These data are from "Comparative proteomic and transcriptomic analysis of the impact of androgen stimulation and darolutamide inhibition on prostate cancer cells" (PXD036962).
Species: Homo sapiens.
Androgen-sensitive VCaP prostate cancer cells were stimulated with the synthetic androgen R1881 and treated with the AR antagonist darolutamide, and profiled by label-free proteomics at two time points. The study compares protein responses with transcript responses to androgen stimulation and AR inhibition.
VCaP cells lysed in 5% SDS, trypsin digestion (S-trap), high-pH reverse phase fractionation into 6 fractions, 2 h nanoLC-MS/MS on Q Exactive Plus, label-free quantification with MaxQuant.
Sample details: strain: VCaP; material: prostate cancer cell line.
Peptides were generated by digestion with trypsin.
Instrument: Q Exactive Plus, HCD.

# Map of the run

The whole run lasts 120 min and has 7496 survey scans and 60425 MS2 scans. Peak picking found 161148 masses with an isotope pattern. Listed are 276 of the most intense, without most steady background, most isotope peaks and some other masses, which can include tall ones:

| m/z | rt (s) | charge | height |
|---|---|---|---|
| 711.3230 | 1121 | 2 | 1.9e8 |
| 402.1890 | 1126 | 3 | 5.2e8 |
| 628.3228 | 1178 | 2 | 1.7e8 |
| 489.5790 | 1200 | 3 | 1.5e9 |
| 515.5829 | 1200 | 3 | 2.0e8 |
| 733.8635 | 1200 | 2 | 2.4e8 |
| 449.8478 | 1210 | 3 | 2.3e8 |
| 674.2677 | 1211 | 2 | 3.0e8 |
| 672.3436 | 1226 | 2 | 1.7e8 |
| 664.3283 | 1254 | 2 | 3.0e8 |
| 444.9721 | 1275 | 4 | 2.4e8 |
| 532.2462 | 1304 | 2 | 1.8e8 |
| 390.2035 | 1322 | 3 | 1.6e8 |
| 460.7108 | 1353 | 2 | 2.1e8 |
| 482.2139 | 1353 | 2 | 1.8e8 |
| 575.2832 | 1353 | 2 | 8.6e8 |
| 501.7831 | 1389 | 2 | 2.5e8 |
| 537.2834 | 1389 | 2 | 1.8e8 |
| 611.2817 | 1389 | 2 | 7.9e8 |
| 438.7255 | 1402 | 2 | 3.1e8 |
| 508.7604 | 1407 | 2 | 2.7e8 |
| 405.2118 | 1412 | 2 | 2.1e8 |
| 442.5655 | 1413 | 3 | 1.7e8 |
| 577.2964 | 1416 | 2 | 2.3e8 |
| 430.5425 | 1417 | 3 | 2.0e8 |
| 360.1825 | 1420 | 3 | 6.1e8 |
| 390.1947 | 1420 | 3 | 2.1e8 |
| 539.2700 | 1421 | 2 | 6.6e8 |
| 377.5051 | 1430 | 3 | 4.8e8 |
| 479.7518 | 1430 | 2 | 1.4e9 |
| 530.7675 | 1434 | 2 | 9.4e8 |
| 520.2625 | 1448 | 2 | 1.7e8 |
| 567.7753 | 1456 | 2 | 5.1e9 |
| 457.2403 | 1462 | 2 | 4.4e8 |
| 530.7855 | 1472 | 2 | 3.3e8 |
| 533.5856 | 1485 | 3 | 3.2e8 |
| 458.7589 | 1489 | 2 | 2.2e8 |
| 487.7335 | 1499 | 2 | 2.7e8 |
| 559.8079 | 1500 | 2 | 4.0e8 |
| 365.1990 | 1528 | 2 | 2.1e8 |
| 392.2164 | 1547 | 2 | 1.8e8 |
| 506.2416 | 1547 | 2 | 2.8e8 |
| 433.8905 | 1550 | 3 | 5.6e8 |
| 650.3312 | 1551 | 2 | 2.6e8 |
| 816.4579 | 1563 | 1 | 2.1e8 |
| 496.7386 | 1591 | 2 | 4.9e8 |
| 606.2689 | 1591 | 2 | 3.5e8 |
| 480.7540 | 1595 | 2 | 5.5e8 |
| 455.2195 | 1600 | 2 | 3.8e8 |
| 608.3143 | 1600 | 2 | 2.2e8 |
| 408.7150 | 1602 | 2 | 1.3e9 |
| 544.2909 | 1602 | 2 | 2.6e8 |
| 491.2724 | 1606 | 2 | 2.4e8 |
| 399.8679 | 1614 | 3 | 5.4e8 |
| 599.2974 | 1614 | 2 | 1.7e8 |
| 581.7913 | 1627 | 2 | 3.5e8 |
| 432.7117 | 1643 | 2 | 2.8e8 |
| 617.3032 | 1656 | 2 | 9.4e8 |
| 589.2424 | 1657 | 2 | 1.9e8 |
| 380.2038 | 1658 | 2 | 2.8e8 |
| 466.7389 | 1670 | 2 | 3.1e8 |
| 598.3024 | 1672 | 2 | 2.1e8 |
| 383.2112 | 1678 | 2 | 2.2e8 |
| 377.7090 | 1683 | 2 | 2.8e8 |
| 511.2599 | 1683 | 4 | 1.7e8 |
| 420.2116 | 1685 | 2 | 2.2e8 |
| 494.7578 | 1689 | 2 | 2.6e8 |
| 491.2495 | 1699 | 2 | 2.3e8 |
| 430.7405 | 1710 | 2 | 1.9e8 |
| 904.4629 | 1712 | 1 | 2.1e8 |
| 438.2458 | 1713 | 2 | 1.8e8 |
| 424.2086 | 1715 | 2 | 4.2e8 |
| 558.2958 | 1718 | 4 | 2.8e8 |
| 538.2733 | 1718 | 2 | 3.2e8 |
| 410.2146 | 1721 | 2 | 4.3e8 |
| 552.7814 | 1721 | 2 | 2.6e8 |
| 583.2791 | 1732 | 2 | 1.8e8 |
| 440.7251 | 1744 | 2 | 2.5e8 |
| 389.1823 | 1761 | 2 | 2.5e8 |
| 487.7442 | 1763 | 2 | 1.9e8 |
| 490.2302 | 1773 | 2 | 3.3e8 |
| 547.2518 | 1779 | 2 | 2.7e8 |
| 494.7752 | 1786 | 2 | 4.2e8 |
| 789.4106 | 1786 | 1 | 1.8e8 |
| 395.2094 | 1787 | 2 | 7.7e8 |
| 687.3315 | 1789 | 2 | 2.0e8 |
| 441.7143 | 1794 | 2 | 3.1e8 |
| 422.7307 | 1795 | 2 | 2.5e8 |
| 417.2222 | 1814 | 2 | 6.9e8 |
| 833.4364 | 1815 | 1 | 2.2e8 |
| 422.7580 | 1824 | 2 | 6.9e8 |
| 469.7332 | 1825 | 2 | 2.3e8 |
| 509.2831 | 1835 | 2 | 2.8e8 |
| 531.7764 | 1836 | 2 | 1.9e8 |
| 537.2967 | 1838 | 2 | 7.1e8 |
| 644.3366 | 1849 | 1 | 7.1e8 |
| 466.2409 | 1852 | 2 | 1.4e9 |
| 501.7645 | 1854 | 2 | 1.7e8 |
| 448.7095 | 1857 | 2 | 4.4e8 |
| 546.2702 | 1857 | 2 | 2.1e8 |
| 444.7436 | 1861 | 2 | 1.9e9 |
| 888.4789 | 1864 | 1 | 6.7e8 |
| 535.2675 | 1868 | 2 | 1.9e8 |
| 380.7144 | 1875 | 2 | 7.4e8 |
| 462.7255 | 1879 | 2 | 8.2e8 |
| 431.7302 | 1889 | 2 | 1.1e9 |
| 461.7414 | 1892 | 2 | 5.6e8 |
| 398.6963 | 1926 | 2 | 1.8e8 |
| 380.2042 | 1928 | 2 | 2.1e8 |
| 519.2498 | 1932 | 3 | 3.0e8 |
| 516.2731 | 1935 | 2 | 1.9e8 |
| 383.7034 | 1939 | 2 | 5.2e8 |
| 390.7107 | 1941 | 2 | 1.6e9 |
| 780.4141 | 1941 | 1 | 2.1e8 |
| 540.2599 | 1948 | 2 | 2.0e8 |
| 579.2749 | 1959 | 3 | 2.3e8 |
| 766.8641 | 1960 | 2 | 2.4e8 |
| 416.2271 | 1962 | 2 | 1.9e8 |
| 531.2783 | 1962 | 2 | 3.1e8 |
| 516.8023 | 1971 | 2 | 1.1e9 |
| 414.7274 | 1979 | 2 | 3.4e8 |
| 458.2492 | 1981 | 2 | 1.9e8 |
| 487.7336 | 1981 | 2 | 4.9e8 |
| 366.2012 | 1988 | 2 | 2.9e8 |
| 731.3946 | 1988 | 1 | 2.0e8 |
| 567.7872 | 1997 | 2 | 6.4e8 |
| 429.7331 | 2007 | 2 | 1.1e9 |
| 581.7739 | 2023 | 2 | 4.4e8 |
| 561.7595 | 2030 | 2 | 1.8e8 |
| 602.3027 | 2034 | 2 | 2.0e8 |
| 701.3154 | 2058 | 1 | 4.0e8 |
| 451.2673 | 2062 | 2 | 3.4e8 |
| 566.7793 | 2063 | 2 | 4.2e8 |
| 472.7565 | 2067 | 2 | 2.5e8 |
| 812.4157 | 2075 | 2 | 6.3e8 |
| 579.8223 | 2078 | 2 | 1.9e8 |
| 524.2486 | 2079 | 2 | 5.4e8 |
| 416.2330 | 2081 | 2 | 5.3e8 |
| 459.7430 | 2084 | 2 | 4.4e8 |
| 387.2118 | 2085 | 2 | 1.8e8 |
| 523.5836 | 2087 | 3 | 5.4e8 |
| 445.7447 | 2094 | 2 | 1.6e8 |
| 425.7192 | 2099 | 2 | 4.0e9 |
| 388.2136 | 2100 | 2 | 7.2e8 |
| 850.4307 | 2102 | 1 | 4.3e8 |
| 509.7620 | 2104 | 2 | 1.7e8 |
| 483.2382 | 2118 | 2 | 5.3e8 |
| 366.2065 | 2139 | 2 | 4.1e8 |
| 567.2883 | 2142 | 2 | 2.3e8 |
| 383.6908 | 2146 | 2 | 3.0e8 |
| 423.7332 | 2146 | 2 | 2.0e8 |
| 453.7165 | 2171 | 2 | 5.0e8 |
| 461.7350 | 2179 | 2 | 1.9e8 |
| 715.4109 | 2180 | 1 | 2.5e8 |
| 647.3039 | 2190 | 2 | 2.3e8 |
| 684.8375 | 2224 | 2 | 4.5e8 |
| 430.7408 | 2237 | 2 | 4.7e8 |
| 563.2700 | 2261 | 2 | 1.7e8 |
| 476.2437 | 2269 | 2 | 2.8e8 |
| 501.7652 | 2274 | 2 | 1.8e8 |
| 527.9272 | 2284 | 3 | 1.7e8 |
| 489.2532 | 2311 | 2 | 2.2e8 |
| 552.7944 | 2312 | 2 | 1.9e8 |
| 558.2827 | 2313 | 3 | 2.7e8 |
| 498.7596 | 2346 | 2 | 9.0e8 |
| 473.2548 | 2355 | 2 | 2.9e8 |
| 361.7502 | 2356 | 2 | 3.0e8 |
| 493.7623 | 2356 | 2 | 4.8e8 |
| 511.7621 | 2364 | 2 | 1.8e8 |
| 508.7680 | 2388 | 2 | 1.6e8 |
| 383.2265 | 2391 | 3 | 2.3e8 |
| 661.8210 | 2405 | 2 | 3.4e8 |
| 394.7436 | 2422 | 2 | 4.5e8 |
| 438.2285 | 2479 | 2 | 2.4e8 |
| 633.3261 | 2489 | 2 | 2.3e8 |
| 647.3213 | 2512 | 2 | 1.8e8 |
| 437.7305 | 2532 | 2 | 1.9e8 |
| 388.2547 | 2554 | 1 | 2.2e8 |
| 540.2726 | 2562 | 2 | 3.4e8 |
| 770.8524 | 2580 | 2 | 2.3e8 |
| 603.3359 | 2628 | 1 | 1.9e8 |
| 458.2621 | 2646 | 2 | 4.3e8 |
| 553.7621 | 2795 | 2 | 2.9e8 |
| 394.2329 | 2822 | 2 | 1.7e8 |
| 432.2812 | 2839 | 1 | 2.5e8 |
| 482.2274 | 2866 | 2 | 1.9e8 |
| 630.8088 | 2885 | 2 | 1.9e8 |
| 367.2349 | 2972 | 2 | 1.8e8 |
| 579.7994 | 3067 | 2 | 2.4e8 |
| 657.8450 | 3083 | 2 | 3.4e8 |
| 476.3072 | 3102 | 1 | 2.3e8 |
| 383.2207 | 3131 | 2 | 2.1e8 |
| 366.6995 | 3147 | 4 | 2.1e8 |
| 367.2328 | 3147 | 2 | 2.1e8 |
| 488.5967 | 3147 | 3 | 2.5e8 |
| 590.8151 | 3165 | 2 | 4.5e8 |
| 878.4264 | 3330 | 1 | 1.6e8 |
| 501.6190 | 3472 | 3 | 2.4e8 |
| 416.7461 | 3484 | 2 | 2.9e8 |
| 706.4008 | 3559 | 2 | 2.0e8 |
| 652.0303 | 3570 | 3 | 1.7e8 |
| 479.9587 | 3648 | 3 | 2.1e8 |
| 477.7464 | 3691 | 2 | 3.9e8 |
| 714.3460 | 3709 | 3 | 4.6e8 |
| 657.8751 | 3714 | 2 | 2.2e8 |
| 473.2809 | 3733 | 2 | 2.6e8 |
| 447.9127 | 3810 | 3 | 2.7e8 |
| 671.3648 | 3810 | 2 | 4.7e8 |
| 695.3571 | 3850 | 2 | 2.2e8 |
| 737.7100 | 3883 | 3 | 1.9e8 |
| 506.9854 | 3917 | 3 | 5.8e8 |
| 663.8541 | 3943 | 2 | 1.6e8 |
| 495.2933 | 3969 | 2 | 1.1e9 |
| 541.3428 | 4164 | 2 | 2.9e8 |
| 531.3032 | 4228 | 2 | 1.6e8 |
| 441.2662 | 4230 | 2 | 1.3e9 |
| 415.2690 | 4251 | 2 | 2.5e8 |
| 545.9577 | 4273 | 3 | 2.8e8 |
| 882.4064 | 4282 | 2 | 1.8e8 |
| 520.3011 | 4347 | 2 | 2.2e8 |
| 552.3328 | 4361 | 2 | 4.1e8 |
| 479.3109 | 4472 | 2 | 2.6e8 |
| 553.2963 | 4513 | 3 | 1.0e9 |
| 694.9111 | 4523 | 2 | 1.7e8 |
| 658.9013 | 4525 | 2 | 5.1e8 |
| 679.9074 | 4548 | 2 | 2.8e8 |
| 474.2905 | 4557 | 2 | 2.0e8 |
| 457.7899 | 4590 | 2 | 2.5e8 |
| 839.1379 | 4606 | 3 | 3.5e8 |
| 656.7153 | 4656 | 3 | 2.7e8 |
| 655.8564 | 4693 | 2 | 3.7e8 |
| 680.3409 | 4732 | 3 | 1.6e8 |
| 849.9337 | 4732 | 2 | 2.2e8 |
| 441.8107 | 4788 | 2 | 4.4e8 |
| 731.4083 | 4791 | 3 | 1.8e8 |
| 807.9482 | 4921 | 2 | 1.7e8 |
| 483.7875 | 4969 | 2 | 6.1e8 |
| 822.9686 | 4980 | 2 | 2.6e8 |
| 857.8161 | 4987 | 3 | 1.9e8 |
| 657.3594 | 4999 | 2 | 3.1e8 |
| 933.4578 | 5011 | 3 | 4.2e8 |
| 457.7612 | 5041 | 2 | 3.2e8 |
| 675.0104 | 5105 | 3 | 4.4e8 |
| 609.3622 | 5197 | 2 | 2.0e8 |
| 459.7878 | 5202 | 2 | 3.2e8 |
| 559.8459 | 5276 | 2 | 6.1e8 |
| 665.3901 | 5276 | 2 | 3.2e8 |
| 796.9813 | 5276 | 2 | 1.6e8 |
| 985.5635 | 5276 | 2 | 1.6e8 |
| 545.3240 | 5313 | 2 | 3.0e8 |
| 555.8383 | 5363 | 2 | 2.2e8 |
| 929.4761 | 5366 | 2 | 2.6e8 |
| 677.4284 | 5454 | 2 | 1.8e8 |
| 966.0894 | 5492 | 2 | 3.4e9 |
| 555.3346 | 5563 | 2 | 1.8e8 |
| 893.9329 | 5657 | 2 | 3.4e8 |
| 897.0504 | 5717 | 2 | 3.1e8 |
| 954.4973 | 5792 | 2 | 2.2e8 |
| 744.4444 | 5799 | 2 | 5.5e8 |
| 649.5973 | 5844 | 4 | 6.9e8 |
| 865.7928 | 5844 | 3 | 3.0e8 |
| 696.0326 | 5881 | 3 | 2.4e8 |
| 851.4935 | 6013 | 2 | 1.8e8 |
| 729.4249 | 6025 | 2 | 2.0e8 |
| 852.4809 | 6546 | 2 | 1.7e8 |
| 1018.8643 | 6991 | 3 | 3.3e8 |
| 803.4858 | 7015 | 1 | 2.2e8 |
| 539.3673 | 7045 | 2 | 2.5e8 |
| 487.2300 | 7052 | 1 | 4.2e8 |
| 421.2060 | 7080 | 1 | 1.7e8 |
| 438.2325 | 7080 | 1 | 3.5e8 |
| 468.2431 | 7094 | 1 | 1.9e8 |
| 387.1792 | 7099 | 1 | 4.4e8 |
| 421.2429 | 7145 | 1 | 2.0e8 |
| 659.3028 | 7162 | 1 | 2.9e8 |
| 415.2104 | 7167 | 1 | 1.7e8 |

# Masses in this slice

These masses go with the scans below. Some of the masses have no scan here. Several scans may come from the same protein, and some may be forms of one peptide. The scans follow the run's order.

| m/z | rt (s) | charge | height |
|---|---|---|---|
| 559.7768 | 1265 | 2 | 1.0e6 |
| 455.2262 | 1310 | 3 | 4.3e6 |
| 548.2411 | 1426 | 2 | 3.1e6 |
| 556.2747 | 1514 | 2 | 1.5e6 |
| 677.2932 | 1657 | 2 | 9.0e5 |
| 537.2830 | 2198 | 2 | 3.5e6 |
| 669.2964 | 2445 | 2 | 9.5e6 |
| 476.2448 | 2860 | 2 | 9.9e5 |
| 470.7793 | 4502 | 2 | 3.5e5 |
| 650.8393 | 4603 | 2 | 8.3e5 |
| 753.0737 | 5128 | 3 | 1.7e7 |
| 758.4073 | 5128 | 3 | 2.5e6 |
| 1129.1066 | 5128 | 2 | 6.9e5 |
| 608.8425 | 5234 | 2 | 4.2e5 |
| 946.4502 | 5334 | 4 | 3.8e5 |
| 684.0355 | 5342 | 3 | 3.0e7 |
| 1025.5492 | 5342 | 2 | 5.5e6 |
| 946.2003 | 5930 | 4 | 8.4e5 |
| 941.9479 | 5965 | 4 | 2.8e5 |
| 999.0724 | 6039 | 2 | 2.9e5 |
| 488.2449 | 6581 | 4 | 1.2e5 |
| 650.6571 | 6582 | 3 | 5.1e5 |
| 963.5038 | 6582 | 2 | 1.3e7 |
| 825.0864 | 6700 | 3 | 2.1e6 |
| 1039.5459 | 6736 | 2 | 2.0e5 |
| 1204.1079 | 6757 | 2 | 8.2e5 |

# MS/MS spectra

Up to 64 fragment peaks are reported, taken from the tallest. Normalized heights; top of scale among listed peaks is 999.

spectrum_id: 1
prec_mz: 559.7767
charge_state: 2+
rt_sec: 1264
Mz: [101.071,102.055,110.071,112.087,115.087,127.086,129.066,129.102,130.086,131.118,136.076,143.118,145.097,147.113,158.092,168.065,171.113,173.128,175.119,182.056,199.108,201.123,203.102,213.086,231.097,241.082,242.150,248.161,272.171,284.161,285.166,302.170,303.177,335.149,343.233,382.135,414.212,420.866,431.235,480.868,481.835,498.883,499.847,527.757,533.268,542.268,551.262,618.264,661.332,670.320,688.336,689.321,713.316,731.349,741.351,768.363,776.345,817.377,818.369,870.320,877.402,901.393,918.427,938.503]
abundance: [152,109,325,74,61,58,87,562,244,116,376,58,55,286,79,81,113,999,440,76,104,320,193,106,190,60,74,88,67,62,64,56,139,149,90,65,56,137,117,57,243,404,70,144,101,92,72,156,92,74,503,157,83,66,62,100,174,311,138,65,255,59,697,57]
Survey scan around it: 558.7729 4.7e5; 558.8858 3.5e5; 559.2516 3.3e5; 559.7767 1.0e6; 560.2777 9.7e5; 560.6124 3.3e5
ID: SLTEEQQQR
Confidence: near certain, 99%
Protein: TIMELESS-interacting protein (TIPIN, Q9BVW5)
Peak identities: imm(Q) (101.071) | imm(E) (102.055) | imm(R-17) (112.087) | y1-17 (158.092) | a2 (173.128) | y1 (175.119) | b2 (201.123) | b3-18 (284.161) | y2-18 (285.166) | b3 (302.170) | y2 (303.177) | y3-17 (414.212) | y3 (431.235) | y4-17 (542.268) | p-17^2+ (551.262) | y5-18 (670.320) | y5 (688.336) | y6 (817.377) | y7-17 (901.393) | y7 (918.427)

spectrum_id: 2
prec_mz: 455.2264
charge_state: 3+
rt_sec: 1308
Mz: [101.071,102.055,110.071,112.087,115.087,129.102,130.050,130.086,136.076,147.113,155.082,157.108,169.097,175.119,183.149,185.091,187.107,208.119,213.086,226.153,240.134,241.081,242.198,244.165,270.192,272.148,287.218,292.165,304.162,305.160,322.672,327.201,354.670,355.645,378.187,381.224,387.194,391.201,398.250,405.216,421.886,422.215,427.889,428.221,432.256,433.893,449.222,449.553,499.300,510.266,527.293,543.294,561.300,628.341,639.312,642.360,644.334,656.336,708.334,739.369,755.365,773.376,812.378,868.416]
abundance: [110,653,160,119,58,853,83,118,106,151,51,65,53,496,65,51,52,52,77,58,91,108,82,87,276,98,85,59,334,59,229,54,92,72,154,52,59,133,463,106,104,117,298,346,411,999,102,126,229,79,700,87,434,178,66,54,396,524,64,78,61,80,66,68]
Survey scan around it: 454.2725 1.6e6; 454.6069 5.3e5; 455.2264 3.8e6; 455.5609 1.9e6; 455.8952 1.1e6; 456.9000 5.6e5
ID: RIQEEM[+15.9949]EKER
Confidence: near certain, 99%
Protein: Unconventional myosin-VI (MYO6, Q9UM54)
Peak identities: imm(Q) (101.071) | imm(E) (102.055) | imm(R-17) (112.087) | y1-18 (157.108) | y1 (175.119) | y3-17^2+ (208.119) | a2 (242.198) | b2 (270.192) | y4-18^2+ (272.148) | y2 (304.162) | y5-64^2+ (322.672) | y5^2+ (354.670) | b3-17 (381.224) | b3 (398.250) | y3 (432.256) | p-64^3+ (433.893) | p-18^3+ (449.222) | p-17^3+ (449.553) | a4 (499.300) | b4-17 (510.266) | b4 (527.293) | y4 (561.300) | a5 (628.341) | b5-17 (639.312) | y5-64 (644.334) | b5 (656.336) | y5 (708.334) | b6-64 (739.369) | y6-64 (773.376) | b7-64 (868.416)

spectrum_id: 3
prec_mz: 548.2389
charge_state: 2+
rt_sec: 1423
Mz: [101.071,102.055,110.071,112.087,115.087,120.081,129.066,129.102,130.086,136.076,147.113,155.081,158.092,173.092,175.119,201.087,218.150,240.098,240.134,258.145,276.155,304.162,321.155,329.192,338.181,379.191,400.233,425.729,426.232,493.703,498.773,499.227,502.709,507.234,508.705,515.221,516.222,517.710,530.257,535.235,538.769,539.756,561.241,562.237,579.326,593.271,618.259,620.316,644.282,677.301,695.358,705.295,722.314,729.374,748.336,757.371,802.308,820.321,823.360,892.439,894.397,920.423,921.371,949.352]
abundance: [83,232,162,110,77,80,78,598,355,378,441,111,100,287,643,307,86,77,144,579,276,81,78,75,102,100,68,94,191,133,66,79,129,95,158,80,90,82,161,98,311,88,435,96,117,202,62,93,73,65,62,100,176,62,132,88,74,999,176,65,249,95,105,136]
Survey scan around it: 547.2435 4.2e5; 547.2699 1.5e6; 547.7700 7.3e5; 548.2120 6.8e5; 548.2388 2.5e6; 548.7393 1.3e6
ID: [+27.9949]-RFNDGSDEK
Confidence: likely, 70%
Protein: ATP synthase F(1) complex subunit alpha, mitochondrial (ATP5F1A, P25705), if the peptide is right
Peak identities: imm(E) (102.055) | imm(R-17) (112.087) | imm(F) (120.081) | y1-18 (129.102) | y1-17 (130.086) | y1 (147.113) | y2-18 (258.145) | y2 (276.155) | y5 (535.235) | b4 (561.241) | b5 (618.259) | a6 (677.301) | b6 (705.295) | b7-18 (802.308) | b7 (820.321)

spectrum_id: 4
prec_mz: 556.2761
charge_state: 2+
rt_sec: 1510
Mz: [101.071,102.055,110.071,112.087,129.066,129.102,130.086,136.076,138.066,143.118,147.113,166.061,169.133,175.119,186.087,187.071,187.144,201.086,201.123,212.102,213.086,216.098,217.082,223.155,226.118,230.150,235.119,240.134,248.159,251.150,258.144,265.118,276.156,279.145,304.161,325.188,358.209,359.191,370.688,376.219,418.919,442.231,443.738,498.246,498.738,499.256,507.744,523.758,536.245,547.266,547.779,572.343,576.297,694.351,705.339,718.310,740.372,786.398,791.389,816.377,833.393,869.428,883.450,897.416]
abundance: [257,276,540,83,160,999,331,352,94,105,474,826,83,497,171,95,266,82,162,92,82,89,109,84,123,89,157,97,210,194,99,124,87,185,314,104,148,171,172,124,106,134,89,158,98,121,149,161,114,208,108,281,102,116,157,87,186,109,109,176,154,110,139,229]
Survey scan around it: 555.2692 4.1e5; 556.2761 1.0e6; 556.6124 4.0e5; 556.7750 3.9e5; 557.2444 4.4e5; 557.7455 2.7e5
ID: [+27.9949]-HLQEAEQTK
Confidence: very likely, 90%
Protein: Importin-9 (IPO9, Q96P70)
Peak identities: imm(Q) (101.071) | imm(E) (102.055) | imm(H) (110.071) | y1-18 (129.102) | y1-17 (130.086) | a1 (138.066) | y1 (147.113) | b1 (166.061) | y2-18 (230.150) | y2 (248.159) | a2 (251.150) | b2 (279.145) | y3-18 (358.209) | y3-17 (359.191) | y3 (376.219) | LQEA internal (442.231) | b4 (536.245) | p-18^2+ (547.266) | y5 (576.297) | y6 (705.339) | b6-18 (718.310) | y7-17 (816.377) | y7 (833.393)

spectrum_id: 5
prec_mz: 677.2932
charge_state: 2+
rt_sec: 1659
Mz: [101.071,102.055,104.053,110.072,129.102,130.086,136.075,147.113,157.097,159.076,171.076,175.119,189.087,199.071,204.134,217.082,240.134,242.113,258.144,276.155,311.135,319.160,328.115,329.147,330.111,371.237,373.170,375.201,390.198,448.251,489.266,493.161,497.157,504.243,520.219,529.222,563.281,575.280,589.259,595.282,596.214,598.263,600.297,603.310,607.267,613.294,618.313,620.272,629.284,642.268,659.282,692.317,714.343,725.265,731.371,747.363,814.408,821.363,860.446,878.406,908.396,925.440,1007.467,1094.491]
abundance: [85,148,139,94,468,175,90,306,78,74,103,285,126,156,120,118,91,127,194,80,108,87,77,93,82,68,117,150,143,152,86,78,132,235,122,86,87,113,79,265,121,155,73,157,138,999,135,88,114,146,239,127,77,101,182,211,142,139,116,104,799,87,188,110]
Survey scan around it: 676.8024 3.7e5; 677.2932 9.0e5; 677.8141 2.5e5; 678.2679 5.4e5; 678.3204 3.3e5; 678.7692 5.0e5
ID: ESMQM[+15.9949]QVEAER
Confidence: near certain, 99%
Protein: Stomatin-like protein 2, mitochondrial (STOML2, Q9UJZ1)
Peak identities: imm(Q) (101.071) | a1 (102.055) | imm(M) (104.053) | y1 (175.119) | a2 (189.087) | b2-18 (199.071) | b2 (217.082) | b3-18 (330.111) | y3 (375.201) | y4 (504.243) | y5 (603.310) | y6-17 (714.343) | y6 (731.371) | y7-64 (814.408) | y7 (878.406)

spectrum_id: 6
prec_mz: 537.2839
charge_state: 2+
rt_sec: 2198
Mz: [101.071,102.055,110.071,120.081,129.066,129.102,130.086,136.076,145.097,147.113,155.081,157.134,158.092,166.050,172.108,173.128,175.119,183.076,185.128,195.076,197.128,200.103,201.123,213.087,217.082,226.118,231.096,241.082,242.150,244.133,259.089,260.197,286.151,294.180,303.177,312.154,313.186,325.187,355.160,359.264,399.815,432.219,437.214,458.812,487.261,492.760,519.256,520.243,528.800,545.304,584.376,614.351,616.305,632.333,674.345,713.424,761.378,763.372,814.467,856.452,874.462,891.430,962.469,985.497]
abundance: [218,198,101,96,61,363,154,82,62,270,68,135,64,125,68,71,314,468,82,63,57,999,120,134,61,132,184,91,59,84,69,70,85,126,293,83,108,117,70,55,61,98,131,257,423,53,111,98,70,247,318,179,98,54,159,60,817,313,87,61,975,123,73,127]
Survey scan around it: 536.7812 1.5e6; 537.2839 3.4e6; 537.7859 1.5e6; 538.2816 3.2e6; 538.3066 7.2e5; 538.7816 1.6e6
ID: AQLSEIEQR
Confidence: near certain, 99%
Protein: Syntaxin-19 (STX19, Q8N4C7)
Peak identities: imm(Q) (101.071) | imm(E) (102.055) | y1-17 (158.092) | a2 (172.108) | LS-28 internal (173.128) | y1 (175.119) | b2-17 (183.076) | b2 (200.103) | LS internal (201.123) | SE internal (217.082) | QL internal (242.150) | y2-17 (286.151) | y2 (303.177) | b3 (313.186) | y3 (432.219) | y8-18^2+ (492.760) | y4 (545.304) | y5 (674.345) | y6 (761.378) | y7-18 (856.452) | y7 (874.462) | y8-17 (985.497)

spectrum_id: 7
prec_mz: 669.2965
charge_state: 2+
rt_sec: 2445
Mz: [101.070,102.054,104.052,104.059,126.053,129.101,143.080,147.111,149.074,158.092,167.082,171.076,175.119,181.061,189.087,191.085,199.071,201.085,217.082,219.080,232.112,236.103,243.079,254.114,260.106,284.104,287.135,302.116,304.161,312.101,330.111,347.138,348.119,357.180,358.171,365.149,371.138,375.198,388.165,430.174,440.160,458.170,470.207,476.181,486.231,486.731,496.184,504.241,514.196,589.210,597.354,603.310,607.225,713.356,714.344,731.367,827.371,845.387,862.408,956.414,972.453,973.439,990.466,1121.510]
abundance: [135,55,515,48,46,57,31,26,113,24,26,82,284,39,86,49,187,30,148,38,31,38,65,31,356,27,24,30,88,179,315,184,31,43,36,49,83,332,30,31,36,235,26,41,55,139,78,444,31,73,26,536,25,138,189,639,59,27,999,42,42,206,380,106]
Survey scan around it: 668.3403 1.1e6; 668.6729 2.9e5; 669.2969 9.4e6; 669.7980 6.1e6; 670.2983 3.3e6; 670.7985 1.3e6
Compared with scan 5, the neutral mass is about 15.99 Da lighter. The peaks in common include that scan's b2, y1, y3, y4, y5 and y6. Moved by the same mass: scan 5's y7 to 862.408.
ID: ESMQMQVEAER
Confidence: near certain, 99%
Protein: Stomatin-like protein 2, mitochondrial (STOML2, Q9UJZ1)
Peak identities: imm(Q) (101.070) | a1 (102.054) | imm(M) (104.052) | y1-17 (158.092) | y1 (175.119) | a2 (189.087) | SM-28 internal (191.085) | b2-18 (199.071) | EA internal (201.085) | b2 (217.082) | SM internal (219.080) | MQ-28 internal (232.112) | MQ internal (260.106) | y2-17 (287.135) | y2 (304.161) | b3-18 (330.111) | SMQ internal (347.138) | b3 (348.119) | y6-18^2+ (357.180) | y3-17 (358.171) | y3 (375.198) | QMQ internal (388.165) | b4-18 (458.170) | b4 (476.181) | y4-18 (486.231) | y8-18^2+ (486.731) | y4 (504.241) | b5-18 (589.210) | y5 (603.310) | b5 (607.225) | y6-18 (713.356) | y6-17 (714.344) | y6 (731.367) | y7-17 (845.387) | y7 (862.408) | y8-18 (972.453) | y8-17 (973.439) | y8 (990.466) | y9 (1121.510)

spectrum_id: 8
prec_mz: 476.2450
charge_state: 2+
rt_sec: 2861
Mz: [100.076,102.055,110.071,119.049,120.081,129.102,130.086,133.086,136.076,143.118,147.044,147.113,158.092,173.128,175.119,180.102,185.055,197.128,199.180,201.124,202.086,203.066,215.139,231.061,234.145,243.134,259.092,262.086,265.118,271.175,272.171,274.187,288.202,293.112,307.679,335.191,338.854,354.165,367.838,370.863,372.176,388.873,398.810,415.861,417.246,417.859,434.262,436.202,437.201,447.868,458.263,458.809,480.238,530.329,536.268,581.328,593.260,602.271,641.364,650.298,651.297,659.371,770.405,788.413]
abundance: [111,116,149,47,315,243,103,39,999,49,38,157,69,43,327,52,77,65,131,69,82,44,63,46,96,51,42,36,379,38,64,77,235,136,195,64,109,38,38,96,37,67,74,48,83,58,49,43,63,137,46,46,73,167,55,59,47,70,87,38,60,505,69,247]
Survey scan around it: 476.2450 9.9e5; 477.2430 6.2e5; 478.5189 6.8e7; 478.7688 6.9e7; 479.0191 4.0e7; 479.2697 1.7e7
ID: YEEIELR
Confidence: near certain, 99%
Protein: Nicotinamide/nicotinic acid mononucleotide adenylyltransferase 2 (NMNAT2, Q9BZQ4)
Peak identities: imm(E) (102.055) | imm(Y) (136.076) | y1-17 (158.092) | y1 (175.119) | EI-28 internal (215.139) | EI internal (243.134) | EE internal (259.092) | a2 (265.118) | y2-17 (271.175) | y2 (288.202) | b2 (293.112) | EEI-18 internal (354.165) | EEI internal (372.176) | y3 (417.246) | y4 (530.329) | y5-18 (641.364) | y5 (659.371) | y6-18 (770.405) | y6 (788.413)

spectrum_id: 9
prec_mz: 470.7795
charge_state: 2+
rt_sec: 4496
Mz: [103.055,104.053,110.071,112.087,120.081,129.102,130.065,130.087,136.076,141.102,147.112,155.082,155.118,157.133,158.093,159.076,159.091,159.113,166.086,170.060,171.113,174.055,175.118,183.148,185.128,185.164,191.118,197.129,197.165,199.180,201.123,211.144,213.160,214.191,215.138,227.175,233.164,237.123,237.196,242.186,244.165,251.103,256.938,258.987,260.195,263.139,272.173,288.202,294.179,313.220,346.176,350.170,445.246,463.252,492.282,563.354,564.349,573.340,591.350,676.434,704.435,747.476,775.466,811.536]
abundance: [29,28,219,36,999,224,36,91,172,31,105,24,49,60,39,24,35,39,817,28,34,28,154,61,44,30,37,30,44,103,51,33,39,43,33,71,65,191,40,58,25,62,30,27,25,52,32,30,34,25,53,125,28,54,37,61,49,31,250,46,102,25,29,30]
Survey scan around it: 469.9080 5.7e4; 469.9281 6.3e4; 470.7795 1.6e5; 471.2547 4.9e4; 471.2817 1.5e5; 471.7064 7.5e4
ID: KLSYVIAF
Confidence: very likely, 95%
Protein: Peptide-N(4)-(N-acetyl-beta-glucosaminyl)asparagine amidase (NGLY1, Q96IV0)
Peak identities: imm(F) (120.081) | imm(Y) (136.076) | IA-28 internal (157.133) | y1 (166.086) | IA internal (185.128) | VI-28 internal (185.164) | LS internal (201.123) | VI internal (213.160) | a2 (214.191) | y2 (237.123) | b2 (242.186) | SY internal (251.103) | YV internal (263.139) | SYV internal (350.170) | LSYV internal (463.252) | b4 (492.282) | a5 (563.354) | b5-18 (573.340) | b5 (591.350) | a6 (676.434) | b6 (704.435) | a7 (747.476) | b7 (775.466)

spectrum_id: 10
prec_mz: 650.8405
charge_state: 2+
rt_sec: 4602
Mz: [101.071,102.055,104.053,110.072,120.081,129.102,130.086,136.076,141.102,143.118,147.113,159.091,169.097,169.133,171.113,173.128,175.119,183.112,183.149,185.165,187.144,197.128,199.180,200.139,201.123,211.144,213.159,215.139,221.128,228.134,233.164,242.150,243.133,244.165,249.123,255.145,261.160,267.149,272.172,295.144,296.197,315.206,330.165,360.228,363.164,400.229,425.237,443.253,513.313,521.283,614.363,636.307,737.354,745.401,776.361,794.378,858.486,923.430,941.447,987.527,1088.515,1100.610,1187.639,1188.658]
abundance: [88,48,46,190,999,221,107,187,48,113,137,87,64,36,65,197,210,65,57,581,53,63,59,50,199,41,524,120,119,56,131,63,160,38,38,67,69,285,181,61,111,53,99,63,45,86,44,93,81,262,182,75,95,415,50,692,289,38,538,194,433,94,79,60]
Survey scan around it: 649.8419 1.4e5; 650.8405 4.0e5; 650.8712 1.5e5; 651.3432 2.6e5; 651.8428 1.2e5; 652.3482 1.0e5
ID: VLFFGTDQFAR
Confidence: near certain, 99%
Protein: Methionyl-tRNA formyltransferase, mitochondrial (MTFMT, Q96DP5)
Peak identities: imm(Q) (101.071) | imm(F) (120.081) | y1 (175.119) | a2 (185.165) | b2 (213.159) | LF-28 internal (233.164) | LF internal (261.160) | FF-28 internal (267.149) | FF internal (295.144) | b3 (360.228) | y4 (521.283) | y5 (636.307) | y6 (737.354) | y7-18 (776.361) | y7 (794.378) | y8-18 (923.430) | y8 (941.447) | y9 (1088.515)

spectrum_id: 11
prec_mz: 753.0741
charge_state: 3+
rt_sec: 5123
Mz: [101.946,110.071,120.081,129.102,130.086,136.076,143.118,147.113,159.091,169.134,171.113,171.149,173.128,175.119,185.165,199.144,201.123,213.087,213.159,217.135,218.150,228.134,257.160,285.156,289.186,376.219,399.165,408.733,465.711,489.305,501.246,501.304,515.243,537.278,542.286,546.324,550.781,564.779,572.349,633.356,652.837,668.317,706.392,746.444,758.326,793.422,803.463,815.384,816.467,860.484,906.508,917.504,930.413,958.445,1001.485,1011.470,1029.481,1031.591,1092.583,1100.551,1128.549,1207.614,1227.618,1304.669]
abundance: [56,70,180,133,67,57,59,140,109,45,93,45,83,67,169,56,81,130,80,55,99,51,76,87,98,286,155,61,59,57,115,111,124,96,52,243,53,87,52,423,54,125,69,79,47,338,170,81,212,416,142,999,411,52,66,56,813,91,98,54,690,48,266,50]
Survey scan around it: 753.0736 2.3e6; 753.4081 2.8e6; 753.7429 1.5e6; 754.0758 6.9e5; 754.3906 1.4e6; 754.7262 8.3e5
ID: ASIAGHMFDVVVIGGGISGLSAAK
Confidence: near certain, 99%
Protein: Amine oxidase [flavin-containing] A (MAOA, P21397)
Peak identities: imm(H) (110.071) | imm(F) (120.081) | y1-18 (129.102) | y1-17 (130.086) | IG-28 internal (143.118) | y1 (147.113) | IG internal (171.113) | VV-28 internal (171.149) | VI-28 internal (185.165) | VV internal (199.144) | y2-17 (201.123) | VI internal (213.159) | y2 (218.150) | IGG internal (228.134) | IGGG internal (285.156) | y3 (289.186) | y4 (376.219) | b9^2+ (465.711) | y5 (489.305) | b10^2+ (515.243) | b6 (537.278) | y6 (546.324) | b11^2+ (564.779) | y7 (633.356) | b7 (668.317) | y8 (746.444) | y9 (803.463) | b8 (815.384) | y10 (860.484) | y11 (917.504) | b9 (930.413) | a10 (1001.485) | b10-18 (1011.470) | b10 (1029.481) | a11 (1100.551) | b11 (1128.549) | b12 (1227.618)

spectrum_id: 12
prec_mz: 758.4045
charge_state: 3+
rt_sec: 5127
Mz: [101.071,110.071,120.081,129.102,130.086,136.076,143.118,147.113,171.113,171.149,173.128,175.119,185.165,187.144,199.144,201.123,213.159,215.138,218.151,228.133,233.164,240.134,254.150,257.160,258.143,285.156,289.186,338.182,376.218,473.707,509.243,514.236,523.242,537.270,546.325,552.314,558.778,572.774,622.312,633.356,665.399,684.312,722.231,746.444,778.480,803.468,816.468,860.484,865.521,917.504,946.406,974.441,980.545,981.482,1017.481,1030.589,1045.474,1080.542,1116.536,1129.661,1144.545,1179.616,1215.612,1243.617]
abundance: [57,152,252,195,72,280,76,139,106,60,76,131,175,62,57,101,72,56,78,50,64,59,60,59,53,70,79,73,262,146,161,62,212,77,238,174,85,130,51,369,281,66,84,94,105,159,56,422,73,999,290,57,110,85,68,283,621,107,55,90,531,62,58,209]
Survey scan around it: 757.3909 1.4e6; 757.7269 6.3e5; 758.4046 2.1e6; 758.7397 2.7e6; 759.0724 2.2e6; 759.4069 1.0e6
Compared with scan 11, the neutral mass is about 15.99 Da heavier. Shared peaks include that scan's y3, y4, y6, y7, y8, y9, y10 and y11. Shifted by that mass, divided by the ion's charge: that scan's b7 to 684.312, b9 to 946.406, b9^2+ to 473.707, b10 to 1045.474, b10^2+ to 523.242.
ID: ASIAGHM[+15.9949]FDVVVIGGGISGLSAAK
Confidence: near certain, 99%
Protein: Amine oxidase [flavin-containing] A (MAOA, P21397)
Peak identities: imm(H) (110.071) | imm(F) (120.081) | y1-18 (129.102) | y1-17 (130.086) | IG-28 internal (143.118) | y1 (147.113) | IG internal (171.113) | VV-28 internal (171.149) | VI-28 internal (185.165) | VV internal (199.144) | y2-17 (201.123) | VI internal (213.159) | y2 (218.151) | IGG internal (228.133) | GIS-18 internal (240.134) | b3-18 (254.150) | GIS internal (258.143) | IGGG internal (285.156) | y3 (289.186) | y4 (376.218) | b9^2+ (473.707) | b10-18^2+ (514.236) | b10^2+ (523.242) | y6 (546.325) | b11^2+ (572.774) | b12^2+ (622.312) | y7 (633.356) | b7 (684.312) | y8 (746.444) | y9 (803.468) | y10 (860.484) | y11 (917.504) | b9 (946.406) | b10-64 (981.482) | a10 (1017.481) | y12 (1030.589) | b10 (1045.474) | b11-64 (1080.542) | y13 (1129.661) | b11 (1144.545) | b12-64 (1179.616) | a12 (1215.612) | b12 (1243.617)

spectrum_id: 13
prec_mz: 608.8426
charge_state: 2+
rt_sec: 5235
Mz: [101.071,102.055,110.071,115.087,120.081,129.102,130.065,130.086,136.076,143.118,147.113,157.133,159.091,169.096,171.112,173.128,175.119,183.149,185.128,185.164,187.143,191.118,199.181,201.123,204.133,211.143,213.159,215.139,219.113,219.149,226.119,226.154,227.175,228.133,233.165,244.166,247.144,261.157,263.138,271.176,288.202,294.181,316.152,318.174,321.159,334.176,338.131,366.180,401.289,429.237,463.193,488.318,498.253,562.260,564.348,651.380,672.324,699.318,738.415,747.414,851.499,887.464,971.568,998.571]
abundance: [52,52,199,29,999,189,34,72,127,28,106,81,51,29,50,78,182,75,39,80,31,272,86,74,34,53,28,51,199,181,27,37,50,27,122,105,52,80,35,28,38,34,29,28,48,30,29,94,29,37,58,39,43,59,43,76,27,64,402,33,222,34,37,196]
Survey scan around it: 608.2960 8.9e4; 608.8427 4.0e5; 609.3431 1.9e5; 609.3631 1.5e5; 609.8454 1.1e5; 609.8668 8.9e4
ID: AFFLSSYLIR
Confidence: near certain, 99%
Protein: Zinc finger protein 623 (ZNF623, O75123)
Peak identities: imm(F) (120.081) | imm(Y) (136.076) | LS-28 internal (173.128) | y1 (175.119) | a2 (191.118) | LI-28 internal (199.181) | LS internal (201.123) | b2 (219.113) | LI internal (227.175) | FL-28 internal (233.165) | FL internal (261.157) | y2-17 (271.176) | y2 (288.202) | b3 (366.180) | y3 (401.289) | y4 (564.348) | y5 (651.380) | y6 (738.415) | y7 (851.499) | y8 (998.571)

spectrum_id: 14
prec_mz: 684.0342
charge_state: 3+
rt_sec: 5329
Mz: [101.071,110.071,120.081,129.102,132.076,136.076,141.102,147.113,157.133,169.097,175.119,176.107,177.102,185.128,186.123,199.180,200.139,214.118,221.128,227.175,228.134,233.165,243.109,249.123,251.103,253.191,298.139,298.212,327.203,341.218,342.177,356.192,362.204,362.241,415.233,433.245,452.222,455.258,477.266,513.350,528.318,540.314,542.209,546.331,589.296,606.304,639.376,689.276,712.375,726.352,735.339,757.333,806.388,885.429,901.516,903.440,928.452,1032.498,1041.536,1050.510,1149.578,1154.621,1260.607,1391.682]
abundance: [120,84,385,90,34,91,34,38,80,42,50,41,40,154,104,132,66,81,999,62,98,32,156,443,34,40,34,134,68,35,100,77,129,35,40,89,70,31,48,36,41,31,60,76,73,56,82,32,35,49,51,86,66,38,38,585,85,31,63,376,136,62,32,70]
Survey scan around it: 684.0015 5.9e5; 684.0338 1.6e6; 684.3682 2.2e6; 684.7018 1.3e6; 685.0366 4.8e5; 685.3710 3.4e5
ID: TFLALINQVFPAEEDSKK
Confidence: near certain, 99%
Protein: Unconventional myosin-VI (MYO6, Q9UM54)
Peak identities: imm(Q) (101.071) | imm(F) (120.081) | y1-18 (129.102) | PA-28 internal (141.102) | y1 (147.113) | LA-28 internal (157.133) | PA internal (169.097) | LA internal (185.128) | LI-28 internal (199.180) | IN-28 internal (200.139) | a2 (221.128) | LI internal (227.175) | IN internal (228.134) | NQ internal (243.109) | b2 (249.123) | PAE internal (298.139) | LAL internal (298.212) | LIN internal (341.218) | NQV internal (342.177) | INQ internal (356.192) | b3 (362.204) | y3 (362.241) | b4-18 (415.233) | b4 (433.245) | y8^2+ (452.222) | INQV internal (455.258) | y4 (477.266) | b5-18 (528.318) | PAEED internal (542.209) | b5 (546.331) | y5 (606.304) | y7 (806.388) | y8-18 (885.429) | b8 (901.516) | y8 (903.440) | y9-18 (1032.498) | y9 (1050.510) | y10 (1149.578) | y11-17 (1260.607) | y12 (1391.682)

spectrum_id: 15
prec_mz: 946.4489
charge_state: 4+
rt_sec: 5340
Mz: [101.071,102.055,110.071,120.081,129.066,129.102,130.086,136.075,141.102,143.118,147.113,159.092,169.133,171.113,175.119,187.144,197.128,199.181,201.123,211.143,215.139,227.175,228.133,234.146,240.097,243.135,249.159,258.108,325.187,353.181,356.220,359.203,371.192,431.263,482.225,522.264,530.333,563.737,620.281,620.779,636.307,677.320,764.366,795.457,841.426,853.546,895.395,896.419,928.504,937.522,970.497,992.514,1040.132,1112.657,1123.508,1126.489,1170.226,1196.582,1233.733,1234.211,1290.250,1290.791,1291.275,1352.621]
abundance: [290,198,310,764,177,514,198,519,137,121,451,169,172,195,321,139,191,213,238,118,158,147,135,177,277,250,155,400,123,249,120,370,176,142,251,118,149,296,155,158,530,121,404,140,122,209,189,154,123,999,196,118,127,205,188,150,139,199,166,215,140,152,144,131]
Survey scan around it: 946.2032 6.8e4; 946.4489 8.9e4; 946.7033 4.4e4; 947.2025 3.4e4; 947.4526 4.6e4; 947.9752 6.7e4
ID: MTSHHFEGAQILSQLQC[+57.0215]SGM[+15.9949]VSVLDLMQGGYPSR isolated at M+2
Confidence: very likely, 85%
Protein: Unconventional myosin-VI (MYO6, Q9UM54)
Peak identities: imm(Q) (101.071) | imm(E) (102.055) | imm(H) (110.071) | imm(F) (120.081) | imm(Y) (136.075) | y1 (175.119) | EGA-18 internal (240.097) | EGA internal (258.108) | y3 (359.203) | y4 (522.264) | b10^2+ (563.737) | b11^2+ (620.281) | b11^2+ isotope (620.779) | y6 (636.307) | y7 (764.366) | y8 (895.395) | b16-17^2+ (896.419) | y10 (1123.508) | b10 (1126.489) | b12 (1352.621)

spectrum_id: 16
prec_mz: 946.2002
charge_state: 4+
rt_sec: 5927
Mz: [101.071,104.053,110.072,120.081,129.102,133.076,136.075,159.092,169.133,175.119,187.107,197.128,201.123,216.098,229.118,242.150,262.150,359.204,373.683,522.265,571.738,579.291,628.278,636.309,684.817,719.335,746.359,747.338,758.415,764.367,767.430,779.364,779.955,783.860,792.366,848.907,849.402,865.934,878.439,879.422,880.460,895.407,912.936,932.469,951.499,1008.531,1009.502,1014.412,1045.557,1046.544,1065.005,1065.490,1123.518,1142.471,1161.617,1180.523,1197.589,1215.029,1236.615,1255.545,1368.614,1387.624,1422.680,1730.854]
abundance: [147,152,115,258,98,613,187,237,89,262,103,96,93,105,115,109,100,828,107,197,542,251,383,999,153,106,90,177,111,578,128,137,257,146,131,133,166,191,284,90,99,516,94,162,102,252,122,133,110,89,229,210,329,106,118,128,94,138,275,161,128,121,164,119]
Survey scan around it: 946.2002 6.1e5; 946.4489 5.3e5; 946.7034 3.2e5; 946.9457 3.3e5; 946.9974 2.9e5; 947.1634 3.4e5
ID: M[+15.9949]TSHHFEGAQILSQLQC[+57.0215]SGMVSVLDLMQGGYPSR isolated at M+1
Confidence: very likely, 85%
Protein: Unconventional myosin-VI (MYO6, Q9UM54)
Peak identities: imm(Q) (101.071) | imm(M) (104.053) | imm(H) (110.072) | imm(F) (120.081) | imm(Y) (136.075) | y1 (175.119) | VS internal (187.107) | LS internal (201.123) | SQ internal (216.098) | LD internal (229.118) | QI internal (242.150) | y2 (262.150) | y3 (359.204) | y7-18^2+ (373.683) | y4 (522.265) | b10^2+ (571.738) | y5 (579.291) | b11^2+ (628.278) | y6 (636.309) | b12^2+ (684.817) | b13-18^2+ (719.335) | y7-18 (746.359) | y7-17 (747.338) | y7 (764.367) | b14-17^2+ (783.860) | b14^2+ (792.366) | b15^2+ (848.907) | b15^2+ isotope (849.402) | y8 (895.407) | b16^2+ (912.936) | b9 (1014.412) | y10 (1123.518) | b10 (1142.471) | b22-17^2+ (1215.029) | y11 (1236.615) | b11 (1255.545) | b12 (1368.614)

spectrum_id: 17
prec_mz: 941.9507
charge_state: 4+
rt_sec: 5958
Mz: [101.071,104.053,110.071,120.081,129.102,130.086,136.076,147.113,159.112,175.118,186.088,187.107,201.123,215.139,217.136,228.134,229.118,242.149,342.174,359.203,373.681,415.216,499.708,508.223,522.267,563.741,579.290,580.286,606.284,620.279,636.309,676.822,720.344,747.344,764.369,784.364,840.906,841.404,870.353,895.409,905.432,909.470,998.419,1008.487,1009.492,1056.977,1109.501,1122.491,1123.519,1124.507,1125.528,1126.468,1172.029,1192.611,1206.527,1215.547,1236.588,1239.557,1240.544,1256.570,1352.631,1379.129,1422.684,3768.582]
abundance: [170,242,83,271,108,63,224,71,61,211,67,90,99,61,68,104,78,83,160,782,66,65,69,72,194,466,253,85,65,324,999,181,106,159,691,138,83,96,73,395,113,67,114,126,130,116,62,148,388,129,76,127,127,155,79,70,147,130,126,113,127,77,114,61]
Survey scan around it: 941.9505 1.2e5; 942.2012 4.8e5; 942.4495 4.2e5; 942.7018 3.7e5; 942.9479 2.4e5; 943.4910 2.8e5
ID: MTSHHFEGAQILSQLQC[+57.0215]SGMVSVLDLMQGGYPSR
Confidence: near certain, 99%
Protein: Unconventional myosin-VI (MYO6, Q9UM54)
Peak identities: imm(Q) (101.071) | imm(M) (104.053) | imm(H) (110.071) | imm(F) (120.081) | imm(Y) (136.076) | VS-28 internal (159.112) | y1 (175.118) | QG internal (186.088) | VS internal (187.107) | LS internal (201.123) | LD internal (229.118) | QI internal (242.149) | y3-17 (342.174) | y3 (359.203) | y7-18^2+ (373.681) | SVLD internal (415.216) | b9^2+ (499.708) | y4 (522.267) | b10^2+ (563.741) | y5 (579.290) | b11^2+ (620.279) | y6 (636.309) | b12^2+ (676.822) | b13^2+ (720.344) | y7-17 (747.344) | y7 (764.369) | b14^2+ (784.364) | b15^2+ (840.906) | b15^2+ isotope (841.404) | b7 (870.353) | y8 (895.409) | b9 (998.419) | y9 (1008.487) | y9 isotope (1009.492) | b19^2+ (1056.977) | b20^2+ (1122.491) | y10 (1123.519) | b10 (1126.468) | b21^2+ (1172.029) | b22-18^2+ (1206.527) | b22^2+ (1215.547) | y11 (1236.588) | b11 (1239.557) | b23-17^2+ (1256.570) | b12 (1352.631) | b25^2+ (1379.129) | y13 (1422.684)

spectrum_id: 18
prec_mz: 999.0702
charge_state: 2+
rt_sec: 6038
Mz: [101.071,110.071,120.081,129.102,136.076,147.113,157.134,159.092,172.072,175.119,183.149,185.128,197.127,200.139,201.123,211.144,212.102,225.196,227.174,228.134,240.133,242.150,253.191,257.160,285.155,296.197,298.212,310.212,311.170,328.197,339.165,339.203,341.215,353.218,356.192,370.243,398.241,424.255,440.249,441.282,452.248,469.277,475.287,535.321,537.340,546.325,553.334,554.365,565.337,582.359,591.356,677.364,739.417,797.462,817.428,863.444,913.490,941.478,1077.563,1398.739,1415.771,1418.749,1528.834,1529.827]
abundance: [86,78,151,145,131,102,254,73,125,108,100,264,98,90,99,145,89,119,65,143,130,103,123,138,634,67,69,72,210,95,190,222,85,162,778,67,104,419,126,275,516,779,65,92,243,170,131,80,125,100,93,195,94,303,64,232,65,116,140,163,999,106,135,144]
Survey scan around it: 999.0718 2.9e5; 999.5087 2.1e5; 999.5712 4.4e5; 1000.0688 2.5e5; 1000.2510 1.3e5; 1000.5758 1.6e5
ID: AIGNIIPLQTLWMANTIK
Confidence: near certain, 99%
Protein: Methionyl-tRNA formyltransferase, mitochondrial (MTFMT, Q96DP5)
Peak identities: imm(Q) (101.071) | y1-18 (129.102) | y1 (147.113) | a2 (157.134) | imm(W) (159.092) | GN internal (172.072) | IP-28 internal (183.149) | b2 (185.128) | NI-28 internal (200.139) | IP internal (211.144) | II internal (227.174) | NI internal (228.134) | b3 (242.150) | IGN internal (285.155) | a4 (328.197) | b4-17 (339.165) | PLQ internal (339.203) | NII internal (341.215) | b4 (356.192) | IGNI internal (398.241) | PLQT internal (440.249) | a5 (441.282) | b5-17 (452.248) | b5 (469.277) | y4 (475.287) | y5 (546.325) | PLQTL internal (553.334) | a6 (554.365) | b6-17 (565.337) | b6 (582.359) | y6 (677.364) | PLQTLW internal (739.417) | y7 (863.444) | y12-17 (1398.739) | y12 (1415.771)

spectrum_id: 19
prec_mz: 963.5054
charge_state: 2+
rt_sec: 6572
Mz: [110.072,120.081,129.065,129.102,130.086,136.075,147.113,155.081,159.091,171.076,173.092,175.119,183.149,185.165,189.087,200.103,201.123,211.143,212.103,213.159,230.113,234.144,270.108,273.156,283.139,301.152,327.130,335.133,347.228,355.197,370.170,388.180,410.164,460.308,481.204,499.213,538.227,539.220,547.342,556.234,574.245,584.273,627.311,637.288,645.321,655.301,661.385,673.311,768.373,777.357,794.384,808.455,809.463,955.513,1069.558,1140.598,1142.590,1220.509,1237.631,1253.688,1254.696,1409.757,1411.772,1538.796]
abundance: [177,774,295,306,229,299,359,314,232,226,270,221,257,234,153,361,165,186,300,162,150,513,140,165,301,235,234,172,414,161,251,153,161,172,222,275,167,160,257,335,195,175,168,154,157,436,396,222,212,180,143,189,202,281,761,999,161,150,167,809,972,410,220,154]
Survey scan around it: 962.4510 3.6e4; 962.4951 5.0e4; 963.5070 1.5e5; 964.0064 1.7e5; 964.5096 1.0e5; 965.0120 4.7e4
ID: AGATSEGVLANFFNSLLSK
Confidence: near certain, 99%
Protein: Cytoplasmic dynein 1 light intermediate chain 1 (DYNC1LI1, Q9Y6G9)
Peak identities: imm(F) (120.081) | b2 (129.065) | y1-18 (129.102) | y1-17 (130.086) | y1 (147.113) | AT-18 internal (155.081) | TS-18 internal (171.076) | AT internal (173.092) | VL-28 internal (185.165) | TS internal (189.087) | b3 (200.103) | SL internal (201.123) | GAT-18 internal (212.103) | VL internal (213.159) | GAT internal (230.113) | y2 (234.144) | a4 (273.156) | b4-18 (283.139) | b4 (301.152) | y3 (347.228) | b5-18 (370.170) | b5 (388.180) | y4 (460.308) | b6-18 (499.213) | y5 (547.342) | b7-18 (556.234) | b7 (574.245) | a8 (645.321) | b8-18 (655.301) | y6 (661.385) | b8 (673.311) | b9-18 (768.373) | y7 (808.455) | y8 (955.513) | y9 (1069.558) | y10 (1140.598) | y11 (1253.688) | y11 isotope (1254.696) | y13 (1409.757) | y14 (1538.796)

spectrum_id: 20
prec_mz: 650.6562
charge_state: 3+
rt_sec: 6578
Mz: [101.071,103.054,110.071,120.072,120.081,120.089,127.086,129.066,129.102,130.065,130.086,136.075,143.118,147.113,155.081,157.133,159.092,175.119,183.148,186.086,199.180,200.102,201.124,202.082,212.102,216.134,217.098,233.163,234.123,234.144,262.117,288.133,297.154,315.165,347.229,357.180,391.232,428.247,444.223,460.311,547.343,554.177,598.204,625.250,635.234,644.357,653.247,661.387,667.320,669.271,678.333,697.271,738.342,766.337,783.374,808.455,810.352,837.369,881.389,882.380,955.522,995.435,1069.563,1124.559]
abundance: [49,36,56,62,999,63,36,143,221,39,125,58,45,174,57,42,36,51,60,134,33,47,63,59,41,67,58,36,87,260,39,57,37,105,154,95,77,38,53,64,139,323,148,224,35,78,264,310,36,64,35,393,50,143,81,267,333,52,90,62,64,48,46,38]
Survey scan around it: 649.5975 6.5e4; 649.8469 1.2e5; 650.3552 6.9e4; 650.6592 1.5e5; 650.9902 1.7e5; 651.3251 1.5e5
Relative to scan 19, the neutral mass is about 23.95 Da heavier. Recurring here: scan 19's y2, y3, y4, y5, y6, y7, y8 and y9. Moved by the same mass: that scan's b7 to 598.204, b8 to 697.271.
ID: AGATSEGVLANFFNSLLSK with an aluminium ion in place of three protons (+23.958 Da); the site is not settled
Confidence: very likely, 90%
Protein: Cytoplasmic dynein 1 light intermediate chain 1 (DYNC1LI1, Q9Y6G9)
Peak identities: a2 (101.071) | imm(F) (120.081) | b2 (129.066) | y1-18 (129.102) | y1-17 (130.086) | y1 (147.113) | AN internal (186.086) | b3 (200.102) | SL internal (201.124) | NS internal (202.082) | y2-18 (216.134) | NF-28 internal (234.123) | y2 (234.144) | NF internal (262.117) | NSL-18 internal (297.154) | NSL internal (315.165) | y3 (347.229) | NSLL internal (428.247) | y4 (460.311) | y5 (547.343) | b7 (598.204) | y6-17 (644.357) | y6 (661.387) | b8 (697.271) | y7 (808.455) | b9 (810.352) | b10 (881.389) | y8 (955.522) | b11 (995.435) | y9 (1069.563)

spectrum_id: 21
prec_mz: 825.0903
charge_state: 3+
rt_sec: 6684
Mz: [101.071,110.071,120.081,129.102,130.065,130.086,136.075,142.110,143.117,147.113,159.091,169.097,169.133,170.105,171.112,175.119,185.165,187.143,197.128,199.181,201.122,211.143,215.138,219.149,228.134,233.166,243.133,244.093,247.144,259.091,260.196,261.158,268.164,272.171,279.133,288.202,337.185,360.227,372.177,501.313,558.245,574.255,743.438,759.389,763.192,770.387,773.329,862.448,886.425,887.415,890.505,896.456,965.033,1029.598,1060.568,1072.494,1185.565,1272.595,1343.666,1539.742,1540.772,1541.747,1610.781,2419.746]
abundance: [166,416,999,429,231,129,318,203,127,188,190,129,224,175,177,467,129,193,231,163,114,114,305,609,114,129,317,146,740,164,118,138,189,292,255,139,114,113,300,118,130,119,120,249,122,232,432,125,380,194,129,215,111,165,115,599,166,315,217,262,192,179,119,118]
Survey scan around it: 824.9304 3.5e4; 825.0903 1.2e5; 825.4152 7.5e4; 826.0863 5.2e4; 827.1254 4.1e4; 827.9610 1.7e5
ID: no reliable match

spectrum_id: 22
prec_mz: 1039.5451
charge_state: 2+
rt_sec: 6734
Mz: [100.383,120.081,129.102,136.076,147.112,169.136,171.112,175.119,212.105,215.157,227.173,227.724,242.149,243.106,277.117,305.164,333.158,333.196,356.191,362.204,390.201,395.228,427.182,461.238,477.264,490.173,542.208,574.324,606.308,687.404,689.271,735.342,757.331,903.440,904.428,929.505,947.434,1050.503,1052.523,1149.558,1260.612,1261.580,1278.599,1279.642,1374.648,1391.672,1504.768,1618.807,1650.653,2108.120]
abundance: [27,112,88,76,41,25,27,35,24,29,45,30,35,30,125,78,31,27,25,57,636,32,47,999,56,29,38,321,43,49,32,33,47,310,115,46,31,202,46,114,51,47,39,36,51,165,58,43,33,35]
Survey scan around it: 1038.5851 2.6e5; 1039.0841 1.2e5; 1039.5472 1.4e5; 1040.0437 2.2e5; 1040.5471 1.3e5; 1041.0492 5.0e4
Against scan 14, this peptide measures about 27.99 Da heavier. Recurring here: that scan's y1, y4, y5, y8, y9, y10 and y12. Shifted by that mass: scan 14's b2 to 277.117, b3 to 390.201, b4 to 461.238, b5 to 574.324, b8 to 929.505.
ID: [+27.9949]-TFLALINQVFPAEEDSKK
Confidence: very likely, 90%
Protein: Unconventional myosin-VI (MYO6, Q9UM54)
Peak identities: imm(F) (120.081) | y1-18 (129.102) | y1 (147.112) | LI internal (227.173) | NQ internal (243.106) | b2 (277.117) | INQ internal (356.191) | a3 (362.204) | b3 (390.201) | PAEE internal (427.182) | b4 (461.238) | y4 (477.264) | PAEED internal (542.208) | b5 (574.324) | y5 (606.308) | b6 (687.404) | y6 (735.342) | y8 (903.440) | b8 (929.505) | y9 (1050.503) | y10 (1149.558) | y11-17 (1260.612) | y12-17 (1374.648) | y12 (1391.672) | y13 (1504.768)

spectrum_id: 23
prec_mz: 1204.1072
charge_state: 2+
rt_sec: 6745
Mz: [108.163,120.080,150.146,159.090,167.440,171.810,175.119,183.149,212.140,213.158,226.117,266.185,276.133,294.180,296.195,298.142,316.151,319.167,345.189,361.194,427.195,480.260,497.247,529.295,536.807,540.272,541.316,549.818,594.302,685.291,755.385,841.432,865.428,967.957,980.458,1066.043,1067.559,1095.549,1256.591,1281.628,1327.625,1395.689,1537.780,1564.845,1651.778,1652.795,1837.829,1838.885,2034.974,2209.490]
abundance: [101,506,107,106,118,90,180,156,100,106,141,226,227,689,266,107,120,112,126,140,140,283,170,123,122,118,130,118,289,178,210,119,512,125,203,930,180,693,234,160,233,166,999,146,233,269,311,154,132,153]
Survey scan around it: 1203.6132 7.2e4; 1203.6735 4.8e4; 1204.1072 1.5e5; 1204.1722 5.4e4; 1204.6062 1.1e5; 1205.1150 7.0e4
ID: GAFPPVWN[+0.9840]PIAYLDYNNLWR
Confidence: likely, 80%
Also possible: GAFPPVWNPIAYLDYNNLWR isolated at M+1 (long shot, 20%)
Either deamidation, or the instrument picked a heavier isotope.
Protein: Amine oxidase [flavin-containing] A (MAOA, P21397)
Peak identities for the leading candidate: imm(F) (120.080) | imm(W) (159.090) | y1 (175.119) | b3 (276.133) | PPV internal (294.180) | y2 (361.194) | PPVW internal (480.260) | b7 (755.385) | y6 (865.428) | y7 (980.458) | y9 (1256.591) | y10 (1327.625) | y12 (1537.780) | y13 (1652.795) | y14 (1838.885) | y16 (2034.974)

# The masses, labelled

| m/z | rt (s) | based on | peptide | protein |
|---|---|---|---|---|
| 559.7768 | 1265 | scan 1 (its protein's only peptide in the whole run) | SLTEEQQQR | TIPIN (rests on one peptide) |
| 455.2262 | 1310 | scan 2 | RIQEEM[+15.9949]EKER | MYO6 |
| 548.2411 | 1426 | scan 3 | [+27.9949]-RFNDGSDEK (uncertain) | ATP5F1A, if the peptide is right |
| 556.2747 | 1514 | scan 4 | [+27.9949]-HLQEAEQTK | IPO9 |
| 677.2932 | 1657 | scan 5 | ESMQM[+15.9949]QVEAER | STOML2 |
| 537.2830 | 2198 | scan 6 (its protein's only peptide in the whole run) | AQLSEIEQR | STX19 (rests on one peptide) |
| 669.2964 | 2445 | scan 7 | ESMQMQVEAER | STOML2 |
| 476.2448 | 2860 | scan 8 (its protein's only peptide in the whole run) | YEEIELR | NMNAT2 (rests on one peptide) |
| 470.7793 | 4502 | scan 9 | KLSYVIAF | NGLY1 |
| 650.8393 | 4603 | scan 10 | VLFFGTDQFAR | MTFMT |
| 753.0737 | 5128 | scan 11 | ASIAGHMFDVVVIGGGISGLSAAK | MAOA |
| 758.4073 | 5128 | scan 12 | ASIAGHM[+15.9949]FDVVVIGGGISGLSAAK | MAOA |
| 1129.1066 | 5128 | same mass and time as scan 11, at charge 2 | ASIAGHMFDVVVIGGGISGLSAAK | MAOA |
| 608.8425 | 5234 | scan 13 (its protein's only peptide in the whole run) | AFFLSSYLIR | ZNF623 (rests on one peptide) |
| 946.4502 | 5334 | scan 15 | MTSHHFEGAQILSQLQC[+57.0215]SGM[+15.9949]VSVLDLMQGGYPSR isolated at M+2 | MYO6 |
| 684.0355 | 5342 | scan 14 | TFLALINQVFPAEEDSKK | MYO6 |
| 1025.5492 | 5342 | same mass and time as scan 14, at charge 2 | TFLALINQVFPAEEDSKK | MYO6 |
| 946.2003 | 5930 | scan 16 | M[+15.9949]TSHHFEGAQILSQLQC[+57.0215]SGMVSVLDLMQGGYPSR isolated at M+1 | MYO6 |
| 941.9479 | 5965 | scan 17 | MTSHHFEGAQILSQLQC[+57.0215]SGMVSVLDLMQGGYPSR | MYO6 |
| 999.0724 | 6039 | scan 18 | AIGNIIPLQTLWMANTIK | MTFMT |
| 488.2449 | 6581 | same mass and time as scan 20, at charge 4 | AGATSEGVLANFFNSLLSK, carrying an aluminium ion in place of three protons (+23.958 Da) at an undetermined site | DYNC1LI1 |
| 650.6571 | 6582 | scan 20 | AGATSEGVLANFFNSLLSK and an aluminium ion in place of three protons (+23.958 Da), position not fixed by the fragments | DYNC1LI1 |
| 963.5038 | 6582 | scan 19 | AGATSEGVLANFFNSLLSK | DYNC1LI1 |
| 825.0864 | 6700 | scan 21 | unassigned | - |
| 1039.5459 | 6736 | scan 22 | [+27.9949]-TFLALINQVFPAEEDSKK | MYO6 |
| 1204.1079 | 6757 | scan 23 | GAFPPVWN[+0.9840]PIAYLDYNNLWR (uncertain) | MAOA |

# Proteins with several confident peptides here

- Scans 2, 14, 15, 16, 17 and 22: 3 peptides of Unconventional myosin-VI (MYO6, Q9UM54). These scans cover residues 40-57, 675-708 and 928-937 of its 1294 residues.
- Scans 10 and 18: 2 peptides of Methionyl-tRNA formyltransferase, mitochondrial (MTFMT, Q96DP5). These scans cover residues 50-60 and 267-284 of its 389 residues.
- Scans 11, 12 and 23: 2 peptides of Amine oxidase [flavin-containing] A (MAOA, P21397). These scans cover residues 7-30 and 110-129 of its 527 residues.